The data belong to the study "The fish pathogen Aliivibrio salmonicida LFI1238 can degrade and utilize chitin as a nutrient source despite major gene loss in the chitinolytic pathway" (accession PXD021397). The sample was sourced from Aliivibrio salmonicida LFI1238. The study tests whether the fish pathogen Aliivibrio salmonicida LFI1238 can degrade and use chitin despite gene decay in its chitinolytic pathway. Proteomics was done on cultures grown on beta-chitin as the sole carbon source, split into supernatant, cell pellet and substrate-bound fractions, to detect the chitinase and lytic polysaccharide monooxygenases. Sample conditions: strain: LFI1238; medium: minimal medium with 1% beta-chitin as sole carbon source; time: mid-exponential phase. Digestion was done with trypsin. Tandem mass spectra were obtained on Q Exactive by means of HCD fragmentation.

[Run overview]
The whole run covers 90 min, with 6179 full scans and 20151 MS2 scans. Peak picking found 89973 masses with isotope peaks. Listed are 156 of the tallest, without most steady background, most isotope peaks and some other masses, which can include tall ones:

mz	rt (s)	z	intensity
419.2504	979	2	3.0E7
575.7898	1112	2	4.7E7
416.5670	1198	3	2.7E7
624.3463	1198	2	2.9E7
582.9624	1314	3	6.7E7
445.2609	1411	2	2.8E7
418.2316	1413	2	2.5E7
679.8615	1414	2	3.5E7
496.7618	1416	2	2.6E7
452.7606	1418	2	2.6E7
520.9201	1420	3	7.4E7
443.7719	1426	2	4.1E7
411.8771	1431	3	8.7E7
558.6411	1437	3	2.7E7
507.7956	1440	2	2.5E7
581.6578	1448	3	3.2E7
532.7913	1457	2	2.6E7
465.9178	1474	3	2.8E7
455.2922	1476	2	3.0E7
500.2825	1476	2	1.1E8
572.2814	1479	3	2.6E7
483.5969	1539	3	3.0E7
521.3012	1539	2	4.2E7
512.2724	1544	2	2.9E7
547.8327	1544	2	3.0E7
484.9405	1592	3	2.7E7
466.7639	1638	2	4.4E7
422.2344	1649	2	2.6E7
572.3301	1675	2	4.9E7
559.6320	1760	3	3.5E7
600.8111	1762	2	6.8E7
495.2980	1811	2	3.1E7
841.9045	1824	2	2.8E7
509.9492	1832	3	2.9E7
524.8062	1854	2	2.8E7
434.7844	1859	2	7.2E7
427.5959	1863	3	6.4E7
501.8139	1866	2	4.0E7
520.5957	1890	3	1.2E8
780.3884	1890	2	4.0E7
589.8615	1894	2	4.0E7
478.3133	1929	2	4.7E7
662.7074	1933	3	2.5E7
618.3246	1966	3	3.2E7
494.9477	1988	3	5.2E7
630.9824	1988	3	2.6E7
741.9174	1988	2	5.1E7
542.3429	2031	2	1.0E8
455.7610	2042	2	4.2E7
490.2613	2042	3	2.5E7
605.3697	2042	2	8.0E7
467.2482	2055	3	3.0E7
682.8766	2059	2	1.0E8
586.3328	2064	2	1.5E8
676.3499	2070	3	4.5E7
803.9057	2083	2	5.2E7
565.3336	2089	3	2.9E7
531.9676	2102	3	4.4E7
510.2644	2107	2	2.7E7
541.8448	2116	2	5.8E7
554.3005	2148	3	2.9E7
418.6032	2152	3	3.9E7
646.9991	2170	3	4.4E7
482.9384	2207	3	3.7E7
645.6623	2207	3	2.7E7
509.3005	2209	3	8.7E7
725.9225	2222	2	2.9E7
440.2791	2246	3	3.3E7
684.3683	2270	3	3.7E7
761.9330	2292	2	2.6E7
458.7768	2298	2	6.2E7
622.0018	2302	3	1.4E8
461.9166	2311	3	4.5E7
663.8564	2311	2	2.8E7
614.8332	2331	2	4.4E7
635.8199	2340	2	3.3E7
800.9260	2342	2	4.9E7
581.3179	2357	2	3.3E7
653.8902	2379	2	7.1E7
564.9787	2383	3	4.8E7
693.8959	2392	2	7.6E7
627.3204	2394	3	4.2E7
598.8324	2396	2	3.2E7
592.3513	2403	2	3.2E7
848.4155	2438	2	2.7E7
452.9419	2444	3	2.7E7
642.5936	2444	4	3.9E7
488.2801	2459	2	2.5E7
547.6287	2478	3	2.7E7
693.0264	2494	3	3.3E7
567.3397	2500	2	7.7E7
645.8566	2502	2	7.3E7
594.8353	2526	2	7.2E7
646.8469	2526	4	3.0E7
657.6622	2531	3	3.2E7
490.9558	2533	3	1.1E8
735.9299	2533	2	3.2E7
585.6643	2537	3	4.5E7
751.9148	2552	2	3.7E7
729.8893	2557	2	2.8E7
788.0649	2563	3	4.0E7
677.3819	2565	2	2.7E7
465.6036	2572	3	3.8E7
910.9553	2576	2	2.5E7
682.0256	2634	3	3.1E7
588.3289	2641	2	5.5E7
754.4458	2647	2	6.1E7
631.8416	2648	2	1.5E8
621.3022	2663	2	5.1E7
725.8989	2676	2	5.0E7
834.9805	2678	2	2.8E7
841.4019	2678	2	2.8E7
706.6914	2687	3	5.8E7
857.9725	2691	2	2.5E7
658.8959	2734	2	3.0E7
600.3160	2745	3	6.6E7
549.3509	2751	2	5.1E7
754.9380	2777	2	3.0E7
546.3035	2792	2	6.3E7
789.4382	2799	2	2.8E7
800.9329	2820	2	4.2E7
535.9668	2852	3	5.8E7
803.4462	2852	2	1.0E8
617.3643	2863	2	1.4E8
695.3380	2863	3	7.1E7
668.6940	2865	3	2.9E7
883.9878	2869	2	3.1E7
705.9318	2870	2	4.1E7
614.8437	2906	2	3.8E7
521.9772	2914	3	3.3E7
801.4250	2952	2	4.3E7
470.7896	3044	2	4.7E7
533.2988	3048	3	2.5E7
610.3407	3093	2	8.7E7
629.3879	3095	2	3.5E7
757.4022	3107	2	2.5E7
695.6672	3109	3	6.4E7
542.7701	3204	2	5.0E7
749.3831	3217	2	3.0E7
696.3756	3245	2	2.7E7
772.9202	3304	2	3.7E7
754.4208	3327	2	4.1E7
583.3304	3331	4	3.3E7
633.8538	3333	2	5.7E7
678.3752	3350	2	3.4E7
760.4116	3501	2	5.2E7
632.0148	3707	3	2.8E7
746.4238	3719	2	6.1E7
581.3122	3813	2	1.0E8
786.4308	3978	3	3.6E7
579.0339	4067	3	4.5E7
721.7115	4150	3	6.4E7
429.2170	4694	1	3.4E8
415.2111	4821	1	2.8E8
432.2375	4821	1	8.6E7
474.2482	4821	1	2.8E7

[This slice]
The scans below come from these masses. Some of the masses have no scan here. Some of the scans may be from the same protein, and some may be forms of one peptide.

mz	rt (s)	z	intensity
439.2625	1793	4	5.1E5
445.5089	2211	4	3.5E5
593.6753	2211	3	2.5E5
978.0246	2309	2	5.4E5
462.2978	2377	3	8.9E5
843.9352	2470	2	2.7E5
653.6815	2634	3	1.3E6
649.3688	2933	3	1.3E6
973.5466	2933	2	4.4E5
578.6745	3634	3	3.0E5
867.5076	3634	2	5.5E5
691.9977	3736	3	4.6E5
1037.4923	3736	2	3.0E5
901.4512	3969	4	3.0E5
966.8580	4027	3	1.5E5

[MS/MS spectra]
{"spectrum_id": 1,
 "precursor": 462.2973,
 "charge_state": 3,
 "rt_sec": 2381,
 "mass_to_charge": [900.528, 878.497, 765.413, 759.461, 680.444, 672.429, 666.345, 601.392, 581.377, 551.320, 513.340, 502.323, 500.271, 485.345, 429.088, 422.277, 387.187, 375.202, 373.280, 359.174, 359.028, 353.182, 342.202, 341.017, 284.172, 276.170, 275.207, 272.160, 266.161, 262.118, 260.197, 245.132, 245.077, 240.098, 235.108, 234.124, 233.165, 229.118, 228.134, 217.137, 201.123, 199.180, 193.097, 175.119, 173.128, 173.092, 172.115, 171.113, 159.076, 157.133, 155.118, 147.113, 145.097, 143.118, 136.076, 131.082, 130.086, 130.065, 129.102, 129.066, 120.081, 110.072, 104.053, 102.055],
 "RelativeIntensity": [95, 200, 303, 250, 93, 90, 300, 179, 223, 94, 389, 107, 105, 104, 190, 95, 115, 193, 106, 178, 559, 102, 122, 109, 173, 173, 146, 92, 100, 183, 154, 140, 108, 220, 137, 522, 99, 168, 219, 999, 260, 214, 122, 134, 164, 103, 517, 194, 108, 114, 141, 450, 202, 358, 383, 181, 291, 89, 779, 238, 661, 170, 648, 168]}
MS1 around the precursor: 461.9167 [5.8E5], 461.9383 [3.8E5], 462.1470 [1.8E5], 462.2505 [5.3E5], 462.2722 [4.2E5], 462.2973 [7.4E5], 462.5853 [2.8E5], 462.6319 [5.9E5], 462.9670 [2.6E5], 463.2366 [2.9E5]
Leading candidate: KLSLAISAVELIK (prob. 90%)
Assignments:
102.06,immonium E
129.10,y1-H2O+
130.09,y1-NH3+
147.11,y1+
260.20,y2+
373.28,y3+
485.35,a5+
502.32,y4+
513.34,b5+
601.39,y5+
672.43,y6+
759.46,y7+
Probable co-eluting peptide: MINFLVDEFKK/3 at m/z 461.92, with b2+ 245.13, y2+ 275.21, b3+ 359.17, y3+ 422.28, y4+ 551.32, y5+ 666.35, y6+ 765.41, y7+ 878.50

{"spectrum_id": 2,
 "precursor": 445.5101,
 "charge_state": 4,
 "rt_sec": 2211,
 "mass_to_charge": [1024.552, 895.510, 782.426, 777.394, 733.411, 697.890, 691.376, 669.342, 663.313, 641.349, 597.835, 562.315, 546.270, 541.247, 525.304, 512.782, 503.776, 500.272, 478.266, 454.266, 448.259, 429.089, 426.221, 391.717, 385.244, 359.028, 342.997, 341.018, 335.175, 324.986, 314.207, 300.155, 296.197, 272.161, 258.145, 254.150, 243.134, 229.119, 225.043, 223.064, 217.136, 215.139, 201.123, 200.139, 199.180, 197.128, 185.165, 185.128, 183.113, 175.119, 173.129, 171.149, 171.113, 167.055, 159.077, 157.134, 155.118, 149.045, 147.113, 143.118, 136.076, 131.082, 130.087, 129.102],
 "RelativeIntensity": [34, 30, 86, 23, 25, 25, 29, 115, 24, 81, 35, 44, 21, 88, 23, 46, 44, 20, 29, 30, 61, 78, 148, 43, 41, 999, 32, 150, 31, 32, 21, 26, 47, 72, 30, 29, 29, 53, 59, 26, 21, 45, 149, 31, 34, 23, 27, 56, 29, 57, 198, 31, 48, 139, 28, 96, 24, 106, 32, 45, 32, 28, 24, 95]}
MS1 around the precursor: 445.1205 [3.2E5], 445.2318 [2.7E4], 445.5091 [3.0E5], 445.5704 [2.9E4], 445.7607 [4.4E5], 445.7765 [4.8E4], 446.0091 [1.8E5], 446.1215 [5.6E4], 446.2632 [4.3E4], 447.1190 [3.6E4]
Leading candidate: LSLAISAVELIKDHNR (prob. 99%)
Assignments:
173.13,a2+
175.12,y1+
183.11,b2-H2O+
201.12,b2+
254.15,int SLA-H2O
258.15,int SAV
272.16,int SLA
296.20,b3-H2O+
300.16,int AVE
314.21,b3+
335.18,y5++
385.24,b4+
391.72,y6++
426.22,y3+
448.26,y7++
503.78,y8-H2O++
512.78,y8++
541.25,y4+
562.32,y9++
597.84,y10++
641.35,y11++
669.34,y5+
697.89,y12++
733.41,y13++
782.43,y6+
895.51,y7+
1024.55,y8+

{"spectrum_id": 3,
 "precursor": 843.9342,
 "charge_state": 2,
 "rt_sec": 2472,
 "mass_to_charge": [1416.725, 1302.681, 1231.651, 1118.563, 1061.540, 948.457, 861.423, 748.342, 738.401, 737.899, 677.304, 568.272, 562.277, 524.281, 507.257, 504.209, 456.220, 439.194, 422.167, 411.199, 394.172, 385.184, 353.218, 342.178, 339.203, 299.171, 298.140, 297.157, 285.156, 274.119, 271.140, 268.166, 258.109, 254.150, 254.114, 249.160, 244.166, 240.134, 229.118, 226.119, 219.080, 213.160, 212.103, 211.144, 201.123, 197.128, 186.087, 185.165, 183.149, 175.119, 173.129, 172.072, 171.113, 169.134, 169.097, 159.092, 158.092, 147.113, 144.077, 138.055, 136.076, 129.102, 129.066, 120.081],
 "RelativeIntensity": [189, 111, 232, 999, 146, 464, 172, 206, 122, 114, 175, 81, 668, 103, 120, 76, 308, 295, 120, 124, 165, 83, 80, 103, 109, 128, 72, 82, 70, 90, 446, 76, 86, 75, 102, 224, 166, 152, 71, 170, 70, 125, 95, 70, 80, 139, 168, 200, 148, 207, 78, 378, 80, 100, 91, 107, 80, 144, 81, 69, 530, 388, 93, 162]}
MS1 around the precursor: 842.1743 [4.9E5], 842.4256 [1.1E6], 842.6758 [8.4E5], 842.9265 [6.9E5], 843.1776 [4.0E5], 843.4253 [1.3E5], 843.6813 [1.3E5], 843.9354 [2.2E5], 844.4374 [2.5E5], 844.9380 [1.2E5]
Leading candidate: NGVNAIGLSLADGGLC(+57.02)R (prob. 99%)
Assignments:
144.08,a2+
158.09,y1-NH3+
171.11,int IG
172.07,b2+
173.13,int LS-CO
175.12,y1+
186.09,int NA
201.12,int LS
254.11,b3-NH3+
271.14,b3+
285.16,int VNA
299.17,int NAI
342.18,int GVNA
385.18,b4+
439.19,b5-NH3+
456.22,b5+
562.28,y5+
677.30,y6+
748.34,y7+
861.42,y8+
948.46,y9+
1061.54,y10+
1118.56,y11+
1231.65,y12+
1302.68,y13+
1416.73,y14+

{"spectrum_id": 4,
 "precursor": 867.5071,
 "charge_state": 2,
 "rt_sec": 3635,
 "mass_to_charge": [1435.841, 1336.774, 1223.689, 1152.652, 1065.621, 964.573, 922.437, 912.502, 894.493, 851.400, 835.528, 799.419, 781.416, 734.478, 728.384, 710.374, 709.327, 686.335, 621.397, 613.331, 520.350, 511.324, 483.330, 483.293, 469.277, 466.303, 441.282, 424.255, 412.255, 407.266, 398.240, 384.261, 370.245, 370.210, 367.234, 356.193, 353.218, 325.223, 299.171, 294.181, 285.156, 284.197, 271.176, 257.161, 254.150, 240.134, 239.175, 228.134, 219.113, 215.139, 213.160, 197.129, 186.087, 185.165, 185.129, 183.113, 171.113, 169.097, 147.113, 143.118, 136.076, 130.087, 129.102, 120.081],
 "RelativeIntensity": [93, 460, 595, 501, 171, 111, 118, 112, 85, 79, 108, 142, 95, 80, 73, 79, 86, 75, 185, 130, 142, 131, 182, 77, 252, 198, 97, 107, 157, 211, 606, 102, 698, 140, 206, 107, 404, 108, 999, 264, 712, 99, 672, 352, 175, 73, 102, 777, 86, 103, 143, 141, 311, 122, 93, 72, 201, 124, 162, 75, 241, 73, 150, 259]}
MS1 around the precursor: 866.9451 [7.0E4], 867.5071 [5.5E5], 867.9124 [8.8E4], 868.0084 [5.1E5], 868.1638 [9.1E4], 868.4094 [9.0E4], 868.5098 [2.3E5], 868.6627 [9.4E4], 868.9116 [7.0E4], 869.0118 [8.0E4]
Leading candidate: LGGAVLASTETLTLLFK (prob. 99%)
Assignments:
120.08,immonium F
129.10,y1-H2O+
130.09,y1-NH3+
143.12,a2+
147.11,y1+
171.11,b2+
185.13,int LA
185.17,int VL-CO
186.09,int GGA
197.13,int TL-H2O
213.16,int VL
215.14,int TL
228.13,b3+
271.18,a4+
284.20,int AVL
285.16,int GGAV
294.18,y2+
299.17,b4+
370.25,a5+
398.24,b5+
407.27,y3+
483.33,a6+
511.32,b6+
520.35,y4+
621.40,y5+
734.48,y6+
835.53,y7+
964.57,y8+
1065.62,y9+
1152.65,y10+
1223.69,y11+
1336.77,y12+
1435.84,y13+

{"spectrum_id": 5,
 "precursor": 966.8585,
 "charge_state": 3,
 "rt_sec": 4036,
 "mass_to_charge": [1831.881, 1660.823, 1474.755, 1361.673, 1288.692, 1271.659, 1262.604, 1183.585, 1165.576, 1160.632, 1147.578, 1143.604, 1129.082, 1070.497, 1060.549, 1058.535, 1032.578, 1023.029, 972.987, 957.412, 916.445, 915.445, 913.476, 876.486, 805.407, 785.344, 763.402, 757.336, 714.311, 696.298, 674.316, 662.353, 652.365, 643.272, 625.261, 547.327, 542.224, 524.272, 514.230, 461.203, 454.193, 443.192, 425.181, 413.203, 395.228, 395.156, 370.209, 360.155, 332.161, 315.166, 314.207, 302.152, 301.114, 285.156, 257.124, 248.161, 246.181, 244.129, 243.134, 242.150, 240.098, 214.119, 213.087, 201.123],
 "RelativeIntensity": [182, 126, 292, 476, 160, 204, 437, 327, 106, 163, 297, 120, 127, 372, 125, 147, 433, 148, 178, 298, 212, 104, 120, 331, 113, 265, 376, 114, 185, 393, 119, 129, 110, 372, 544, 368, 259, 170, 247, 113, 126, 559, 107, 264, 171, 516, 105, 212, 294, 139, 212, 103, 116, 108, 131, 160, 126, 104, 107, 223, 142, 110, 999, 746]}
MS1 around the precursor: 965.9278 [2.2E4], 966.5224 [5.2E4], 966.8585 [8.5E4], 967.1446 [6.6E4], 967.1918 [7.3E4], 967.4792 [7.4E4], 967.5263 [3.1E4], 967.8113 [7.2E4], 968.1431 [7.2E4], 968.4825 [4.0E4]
Leading candidate: SLIPSLDSEQAELLIQQGVITDGMIVK at M+1 (prob. 90%)
Assignments:
201.12,b2+
246.18,y2+
285.16,int QGV
302.15,int GMI
314.21,b3+
370.21,int IQQ
413.20,int PSLD
547.33,y5+
662.35,y6+
763.40,y7+
876.49,y8+
1032.58,y10+
1143.60,y11-NH3+
1160.63,y11+
1271.66,y12-NH3+
1288.69,y12+

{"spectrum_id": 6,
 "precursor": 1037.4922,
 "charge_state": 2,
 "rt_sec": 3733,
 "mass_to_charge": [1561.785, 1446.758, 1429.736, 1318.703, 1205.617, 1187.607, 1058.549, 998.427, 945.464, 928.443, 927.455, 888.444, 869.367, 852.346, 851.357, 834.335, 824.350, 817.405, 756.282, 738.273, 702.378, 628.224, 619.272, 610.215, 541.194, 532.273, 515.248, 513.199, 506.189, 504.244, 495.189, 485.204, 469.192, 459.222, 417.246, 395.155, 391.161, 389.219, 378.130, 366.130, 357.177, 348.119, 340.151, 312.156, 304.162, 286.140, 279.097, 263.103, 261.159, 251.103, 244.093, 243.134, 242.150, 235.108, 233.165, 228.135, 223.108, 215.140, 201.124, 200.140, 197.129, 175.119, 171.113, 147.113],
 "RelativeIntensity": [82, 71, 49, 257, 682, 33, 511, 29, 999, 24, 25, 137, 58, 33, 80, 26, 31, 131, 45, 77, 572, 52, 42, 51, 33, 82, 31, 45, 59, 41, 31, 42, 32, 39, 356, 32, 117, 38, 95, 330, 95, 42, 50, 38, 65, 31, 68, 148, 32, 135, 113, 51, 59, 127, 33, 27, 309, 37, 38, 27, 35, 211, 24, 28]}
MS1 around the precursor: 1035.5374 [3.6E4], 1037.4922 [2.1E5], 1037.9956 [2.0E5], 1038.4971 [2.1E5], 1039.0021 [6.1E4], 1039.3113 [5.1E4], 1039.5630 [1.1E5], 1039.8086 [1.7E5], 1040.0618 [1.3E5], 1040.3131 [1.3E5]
Leading candidate: SYDFDQLFIGADGIDLER (prob. 99%)
Assignments:
171.11,int IG
175.12,y1+
215.14,int LE-CO
223.11,a2+
233.17,int LF-CO
235.11,int DF-CO
242.15,int QL
243.13,int LE
244.09,int DQ
251.10,b2+
261.16,int LF
263.10,int DF
279.10,int YD
286.14,int DGI
304.16,y2+
348.12,b3-H2O+
357.18,int DQL
366.13,b3+
378.13,int DFD
389.22,int QLF
391.16,int FDQ
417.25,y3+
485.20,a4+
495.19,b4-H2O+
504.24,int FDQL
506.19,int DFDQ
513.20,b4+
515.25,y4-NH3+
532.27,y4+
541.19,int YDFD
610.22,b5-H2O+
628.22,b5+
702.38,y6+
738.27,b6-H2O+
756.28,b6+
817.41,y7+
851.36,b7-H2O+
852.35,b7-NH3+
869.37,b7+
888.44,y8+
927.46,y9-H2O+
928.44,y9-NH3+
945.46,y9+
998.43,b8-H2O+
1058.55,y10+
1187.61,y11-H2O+
1205.62,y11+
1318.70,y12+
1429.74,y13-NH3+
1446.76,y13+
1561.79,y14+

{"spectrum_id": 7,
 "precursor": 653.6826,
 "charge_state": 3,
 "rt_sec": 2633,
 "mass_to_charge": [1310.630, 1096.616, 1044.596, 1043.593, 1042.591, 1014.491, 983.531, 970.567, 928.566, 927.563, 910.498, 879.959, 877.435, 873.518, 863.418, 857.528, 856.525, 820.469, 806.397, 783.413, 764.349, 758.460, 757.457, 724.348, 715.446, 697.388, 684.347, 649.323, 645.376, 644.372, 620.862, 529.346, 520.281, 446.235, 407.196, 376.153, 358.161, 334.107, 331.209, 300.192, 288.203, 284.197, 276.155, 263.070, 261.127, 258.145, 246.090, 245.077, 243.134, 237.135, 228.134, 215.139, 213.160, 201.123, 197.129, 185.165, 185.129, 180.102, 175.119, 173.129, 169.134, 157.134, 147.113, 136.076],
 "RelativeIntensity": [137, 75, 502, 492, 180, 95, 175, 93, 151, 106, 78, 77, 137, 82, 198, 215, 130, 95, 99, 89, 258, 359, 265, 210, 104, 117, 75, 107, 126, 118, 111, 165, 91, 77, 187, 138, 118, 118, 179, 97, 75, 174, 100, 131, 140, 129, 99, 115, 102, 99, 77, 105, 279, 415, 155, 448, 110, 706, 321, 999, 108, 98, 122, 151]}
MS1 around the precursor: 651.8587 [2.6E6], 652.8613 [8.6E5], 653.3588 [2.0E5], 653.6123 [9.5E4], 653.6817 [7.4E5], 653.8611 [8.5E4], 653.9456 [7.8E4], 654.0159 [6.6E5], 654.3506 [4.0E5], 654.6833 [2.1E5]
Leading candidate: SLVIVHGGGYLVDELMEK (prob. 99%)
Assignments:
136.08,immonium Y
147.11,y1+
173.13,a2+
201.12,b2+
258.15,y2-H2O+
276.16,y2+
300.19,b3+
358.16,int DEL
407.20,y3+
520.28,y4+
649.32,y5+
724.35,y13++
764.35,y6+
820.47,b9+
863.42,y7+
879.96,y16++
983.53,b10+
1096.62,b11+
1310.63,y12+

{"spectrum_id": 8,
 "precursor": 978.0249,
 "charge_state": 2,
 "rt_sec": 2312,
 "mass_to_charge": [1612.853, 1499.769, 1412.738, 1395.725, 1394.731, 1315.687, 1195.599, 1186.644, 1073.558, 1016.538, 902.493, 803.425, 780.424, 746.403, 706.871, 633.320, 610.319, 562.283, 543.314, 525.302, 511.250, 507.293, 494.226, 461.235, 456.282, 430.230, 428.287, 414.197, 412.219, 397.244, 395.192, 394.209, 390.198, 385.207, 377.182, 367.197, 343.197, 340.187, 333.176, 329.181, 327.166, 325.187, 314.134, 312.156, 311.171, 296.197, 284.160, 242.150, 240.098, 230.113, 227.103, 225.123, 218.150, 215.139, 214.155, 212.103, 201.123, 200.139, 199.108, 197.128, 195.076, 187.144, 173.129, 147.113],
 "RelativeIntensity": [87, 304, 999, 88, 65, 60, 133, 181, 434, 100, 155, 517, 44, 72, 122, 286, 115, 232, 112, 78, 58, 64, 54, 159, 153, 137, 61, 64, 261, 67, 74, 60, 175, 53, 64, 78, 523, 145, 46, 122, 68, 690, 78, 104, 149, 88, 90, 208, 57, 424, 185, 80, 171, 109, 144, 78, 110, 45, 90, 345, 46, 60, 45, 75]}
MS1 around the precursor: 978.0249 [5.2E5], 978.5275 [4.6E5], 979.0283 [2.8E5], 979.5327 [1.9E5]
Leading candidate: ITQLSPELGNVGLATAGDAK (prob. 99%)
Assignments:
147.11,y1+
187.14,a2+
197.13,b2-H2O+
199.11,int PE-CO
200.14,y2-H2O+
201.12,y2-NH3+
212.10,int TQ-H2O
214.16,int QL-CO
215.14,b2+
218.15,y2+
227.10,int PE
230.11,int TQ
242.15,int QL
311.17,int QLS-H2O
314.13,int SPE
325.19,b3-H2O+
329.18,int QLS
333.18,y3+
340.19,int PEL
343.20,b3+
390.20,y4+
414.20,int ELGN
428.29,a4+
430.23,int TQLS
456.28,b4+
461.24,y5+
511.25,int PELGN
525.30,b5-H2O+
543.31,b5+
562.28,y6+
610.32,int PELGNV
633.32,y7+
706.87,y15++
746.40,y8+
803.43,y9+
902.49,y10+
1016.54,y11+
1073.56,y12+
1186.64,y13+
1315.69,y14+
1394.73,y15-H2O+
1395.73,y15-H2O+ M+1
1412.74,y15+
1499.77,y16+
1612.85,y17+

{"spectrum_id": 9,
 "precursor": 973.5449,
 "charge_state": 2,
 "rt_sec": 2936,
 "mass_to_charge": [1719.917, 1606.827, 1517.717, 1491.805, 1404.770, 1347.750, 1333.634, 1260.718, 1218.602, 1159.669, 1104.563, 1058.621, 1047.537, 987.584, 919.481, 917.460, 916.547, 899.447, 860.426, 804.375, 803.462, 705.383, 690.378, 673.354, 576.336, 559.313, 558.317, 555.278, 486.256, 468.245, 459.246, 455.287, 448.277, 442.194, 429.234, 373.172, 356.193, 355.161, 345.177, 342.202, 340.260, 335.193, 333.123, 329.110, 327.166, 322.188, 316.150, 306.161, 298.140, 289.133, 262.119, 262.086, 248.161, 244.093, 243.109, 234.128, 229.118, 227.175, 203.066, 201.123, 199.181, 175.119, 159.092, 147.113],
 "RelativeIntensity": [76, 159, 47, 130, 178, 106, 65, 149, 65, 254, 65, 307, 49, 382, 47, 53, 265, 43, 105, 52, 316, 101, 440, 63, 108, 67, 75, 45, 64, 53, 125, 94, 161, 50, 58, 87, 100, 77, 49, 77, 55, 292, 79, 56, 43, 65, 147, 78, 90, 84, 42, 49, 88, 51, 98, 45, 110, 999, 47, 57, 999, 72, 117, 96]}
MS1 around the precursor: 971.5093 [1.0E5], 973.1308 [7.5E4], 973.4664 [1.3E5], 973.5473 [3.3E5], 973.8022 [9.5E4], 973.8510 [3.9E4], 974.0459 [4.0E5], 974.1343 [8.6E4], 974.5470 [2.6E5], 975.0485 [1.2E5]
Leading candidate: IIIDSGSTTAALINQLSTK (prob. 99%)
Assignments:
147.11,y1+
199.18,a2+
201.12,int LS
203.07,int DS
227.18,b2+
229.12,int ID
243.11,int NQ
248.16,y2+
298.14,int IDS-H2O
316.15,int IDS
335.19,y3+
340.26,b3+
342.20,int IID
345.18,int TTAA
356.19,int INQ
373.17,int IDSG
429.23,int IIDS
448.28,y4+
455.29,b4+
559.31,y5-NH3+
576.34,y5+
673.35,y6-NH3+
690.38,y6+
803.46,y7+
916.55,y8+
987.58,y9+
1058.62,y10+
1159.67,y11+
1260.72,y12+
1347.75,y13+
1404.77,y14+
1491.81,y15+
1606.83,y16+
1719.92,y17+

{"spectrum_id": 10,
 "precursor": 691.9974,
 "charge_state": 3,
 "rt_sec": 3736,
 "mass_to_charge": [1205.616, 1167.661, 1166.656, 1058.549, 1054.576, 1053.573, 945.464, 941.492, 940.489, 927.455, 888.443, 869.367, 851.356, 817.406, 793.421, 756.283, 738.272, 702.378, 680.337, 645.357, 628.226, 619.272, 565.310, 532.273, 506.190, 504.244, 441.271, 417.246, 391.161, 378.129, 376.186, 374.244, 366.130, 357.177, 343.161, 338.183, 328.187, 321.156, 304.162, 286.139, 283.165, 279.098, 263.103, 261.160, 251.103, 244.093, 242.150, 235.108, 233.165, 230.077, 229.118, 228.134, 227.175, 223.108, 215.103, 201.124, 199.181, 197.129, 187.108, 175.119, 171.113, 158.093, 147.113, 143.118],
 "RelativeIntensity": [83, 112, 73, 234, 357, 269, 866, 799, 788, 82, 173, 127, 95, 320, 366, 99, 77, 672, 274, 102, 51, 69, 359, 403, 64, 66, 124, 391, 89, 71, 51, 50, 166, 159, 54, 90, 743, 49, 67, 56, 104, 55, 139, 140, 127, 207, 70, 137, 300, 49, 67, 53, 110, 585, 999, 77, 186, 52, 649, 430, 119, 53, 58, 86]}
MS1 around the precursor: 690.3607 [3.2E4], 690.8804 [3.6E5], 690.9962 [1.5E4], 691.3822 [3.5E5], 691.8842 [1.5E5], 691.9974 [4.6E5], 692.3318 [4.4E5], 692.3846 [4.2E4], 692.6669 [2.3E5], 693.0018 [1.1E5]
Same neutral mass as scan 6, at another charge and at about the same time. Shared peaks include scan 6's y3+, y4+, y6+, y7+, y8+, y9+, y10+ and y11+.
Leading candidate: SYDFDQLFIGADGIDLER (prob. 99%)
Assignments:
158.09,y1-NH3+
175.12,y1+
223.11,a2+
242.15,int IGA
244.09,int GAD
251.10,b2+
286.14,int DGI
304.16,y2+
357.18,int DQL
366.13,b3+
374.24,int LFI
378.13,int DFD
391.16,int FDQ
417.25,y3+
504.24,int FDQL
506.19,int DFDQ
532.27,y4+
628.23,b5+
645.36,y5+
702.38,y6+
738.27,b6-H2O+
756.28,b6+
817.41,y7+
851.36,b7-H2O+
869.37,b7+
888.44,y8+
927.46,y9-H2O+
945.46,y9+
1058.55,y10+
1205.62,y11+
Probable co-eluting peptide: DVLLFIDNIYR/2 at m/z 690.88, with b2+ 215.10, b3+ 328.19, y2+ 338.18, b4+ 441.27, y4+ 565.31, y5+ 680.34, y6+ 793.42, y7+ 940.49, y8+ 1053.57, y9+ 1166.66

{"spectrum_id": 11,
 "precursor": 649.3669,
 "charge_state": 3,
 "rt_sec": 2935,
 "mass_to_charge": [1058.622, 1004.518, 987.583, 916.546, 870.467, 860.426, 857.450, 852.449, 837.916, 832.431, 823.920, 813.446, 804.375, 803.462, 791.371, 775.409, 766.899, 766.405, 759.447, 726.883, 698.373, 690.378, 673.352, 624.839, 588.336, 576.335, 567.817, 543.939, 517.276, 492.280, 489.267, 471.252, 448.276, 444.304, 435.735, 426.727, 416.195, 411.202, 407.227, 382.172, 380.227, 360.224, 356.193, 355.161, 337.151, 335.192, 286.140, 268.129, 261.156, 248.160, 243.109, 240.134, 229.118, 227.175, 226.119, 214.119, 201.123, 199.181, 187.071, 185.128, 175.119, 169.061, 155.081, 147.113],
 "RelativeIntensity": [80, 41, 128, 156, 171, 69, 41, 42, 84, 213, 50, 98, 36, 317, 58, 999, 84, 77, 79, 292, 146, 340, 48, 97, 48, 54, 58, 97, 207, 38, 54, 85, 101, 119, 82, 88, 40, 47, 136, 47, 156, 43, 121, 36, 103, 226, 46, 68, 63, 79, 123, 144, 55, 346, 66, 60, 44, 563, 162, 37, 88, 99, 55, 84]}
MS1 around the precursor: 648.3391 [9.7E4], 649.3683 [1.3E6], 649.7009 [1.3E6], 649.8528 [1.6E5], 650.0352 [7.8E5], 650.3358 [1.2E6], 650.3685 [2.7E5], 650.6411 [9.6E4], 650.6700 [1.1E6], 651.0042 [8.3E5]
Same neutral mass as scan 9, in a different charge state and at about the same time. Recurring here: scan 9's y3+, y4+, y5+, y6+, y7+, y8+, y9+ and y10+.
Leading candidate: IIIDSGSTTAALINQLSTK (prob. 99%)
Assignments:
147.11,y1+
199.18,a2+
227.18,b2+
248.16,y2+
335.19,y3+
356.19,int INQ
448.28,y4+
576.34,y5+
673.35,y6-NH3+
690.38,y6+
803.46,y7+
916.55,y8+
987.58,y9+
1058.62,y10+

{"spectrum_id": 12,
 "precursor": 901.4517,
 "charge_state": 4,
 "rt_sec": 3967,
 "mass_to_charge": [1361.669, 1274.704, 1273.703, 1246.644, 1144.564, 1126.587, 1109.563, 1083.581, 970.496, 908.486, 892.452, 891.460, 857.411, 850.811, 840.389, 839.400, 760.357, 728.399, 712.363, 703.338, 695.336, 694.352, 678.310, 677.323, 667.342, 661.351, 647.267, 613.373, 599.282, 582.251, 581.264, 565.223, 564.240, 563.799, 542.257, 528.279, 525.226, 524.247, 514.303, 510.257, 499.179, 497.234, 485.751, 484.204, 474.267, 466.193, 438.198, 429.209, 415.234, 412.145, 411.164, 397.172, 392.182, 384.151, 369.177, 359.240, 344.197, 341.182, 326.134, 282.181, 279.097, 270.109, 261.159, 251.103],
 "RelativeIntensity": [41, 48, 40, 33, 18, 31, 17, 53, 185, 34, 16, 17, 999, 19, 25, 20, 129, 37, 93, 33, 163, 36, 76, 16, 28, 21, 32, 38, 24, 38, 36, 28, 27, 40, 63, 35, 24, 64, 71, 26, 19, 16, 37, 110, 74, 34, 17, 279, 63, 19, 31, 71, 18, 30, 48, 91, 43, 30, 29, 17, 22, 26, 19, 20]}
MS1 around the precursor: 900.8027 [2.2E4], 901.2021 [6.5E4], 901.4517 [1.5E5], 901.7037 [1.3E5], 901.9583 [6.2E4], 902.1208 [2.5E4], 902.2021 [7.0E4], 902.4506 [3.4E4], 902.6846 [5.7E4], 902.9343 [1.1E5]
Leading candidate: unidentified

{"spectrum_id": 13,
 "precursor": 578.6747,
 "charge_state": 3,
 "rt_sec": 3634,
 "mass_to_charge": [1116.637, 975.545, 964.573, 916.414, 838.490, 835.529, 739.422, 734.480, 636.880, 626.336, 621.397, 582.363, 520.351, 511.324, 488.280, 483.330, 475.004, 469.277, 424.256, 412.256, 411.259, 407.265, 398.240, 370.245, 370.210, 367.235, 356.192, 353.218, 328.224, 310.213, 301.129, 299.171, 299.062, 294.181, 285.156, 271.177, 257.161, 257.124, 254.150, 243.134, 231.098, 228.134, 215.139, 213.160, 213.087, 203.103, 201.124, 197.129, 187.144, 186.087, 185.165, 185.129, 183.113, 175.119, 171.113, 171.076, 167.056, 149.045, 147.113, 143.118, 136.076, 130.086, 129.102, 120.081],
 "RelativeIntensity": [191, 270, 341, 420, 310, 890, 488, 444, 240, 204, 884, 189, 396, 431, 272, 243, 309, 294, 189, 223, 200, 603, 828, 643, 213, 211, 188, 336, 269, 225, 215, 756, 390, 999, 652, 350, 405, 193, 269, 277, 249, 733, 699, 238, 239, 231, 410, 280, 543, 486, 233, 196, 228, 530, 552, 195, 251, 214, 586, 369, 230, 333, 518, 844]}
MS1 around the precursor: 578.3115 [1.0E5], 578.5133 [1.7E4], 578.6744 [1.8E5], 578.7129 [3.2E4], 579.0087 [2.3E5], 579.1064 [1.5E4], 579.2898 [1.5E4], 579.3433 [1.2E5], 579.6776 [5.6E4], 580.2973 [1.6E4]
Same neutral mass as scan 4, in a different charge state and at about the same time. The peaks in common include that scan's y1+, y2+, y3+, y4+, y5+, y6+, y7+ and y8+.
Leading candidate: LGGAVLASTETLTLLFK (prob. 99%)
Assignments:
120.08,immonium F
129.10,y1-H2O+
130.09,y1-NH3+
143.12,a2+
147.11,y1+
171.11,b2+
185.13,int LA
185.17,int VL-CO
186.09,int GGA
187.14,int TL-CO
197.13,int TL-H2O
203.10,int TE-CO
213.09,int TE-H2O
213.16,int VL
215.14,int TL
228.13,b3+
231.10,int TE
271.18,a4+
285.16,int GGAV
294.18,y2+
299.17,b4+
310.21,int LTL-H2O
328.22,int LTL
370.25,a5+
398.24,b5+
407.27,y3+
483.33,a6+
511.32,b6+
520.35,y4+
582.36,b7+
621.40,y5+
734.48,y6+
835.53,y7+
964.57,y8+
Probable co-eluting peptide: YHGTGLATDIIEASGQALLHVINSIHR/5 at m/z 578.11, with y1+ 175.12, b2+ 301.13, y5+ 626.34, y6+ 739.42, y7+ 838.49, b9+ 916.41, y8+ 975.55

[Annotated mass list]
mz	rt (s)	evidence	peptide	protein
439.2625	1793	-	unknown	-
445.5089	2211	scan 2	LSLAISAVELIKDHNR	Glucitol operon repressor (B6EN89)
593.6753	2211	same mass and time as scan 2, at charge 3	LSLAISAVELIKDHNR	Glucitol operon repressor (B6EN89)
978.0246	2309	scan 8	ITQLSPELGNVGLATAGDAK	argB
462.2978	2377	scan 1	KLSLAISAVELIK	Glucitol operon repressor (B6EN89)
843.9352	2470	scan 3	NGVNAIGLSLADGGLC(+57.02)R	argB
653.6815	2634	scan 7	SLVIVHGGGYLVDELMEK	argB
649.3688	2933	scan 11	IIIDSGSTTAALINQLSTK	Glucitol operon repressor (B6EN89)
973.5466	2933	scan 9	IIIDSGSTTAALINQLSTK	Glucitol operon repressor (B6EN89)
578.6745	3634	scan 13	LGGAVLASTETLTLLFK	argB
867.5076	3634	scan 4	LGGAVLASTETLTLLFK	argB
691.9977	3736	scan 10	SYDFDQLFIGADGIDLER	Glucitol operon repressor (B6EN89)
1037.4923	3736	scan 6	SYDFDQLFIGADGIDLER	Glucitol operon repressor (B6EN89)
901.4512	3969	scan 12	unknown	-
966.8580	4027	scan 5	SLIPSLDSEQAELLIQQGVITDGMIVK at M+1	argB

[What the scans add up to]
- Scans 1, 2, 6, 9, 10 and 11: 4 peptides of Glucitol operon repressor (VSAL_I2823, B6EN89). These scans cover residues 79-114 and 164-181 of its 254 residues.
- Scans 3, 4, 5, 7, 8 and 13: 5 peptides of Acetylglutamate kinase (argB, B6EMN7). These scans cover residues 14-30, 42-59, 100-136 and 196-222 of its 263 residues.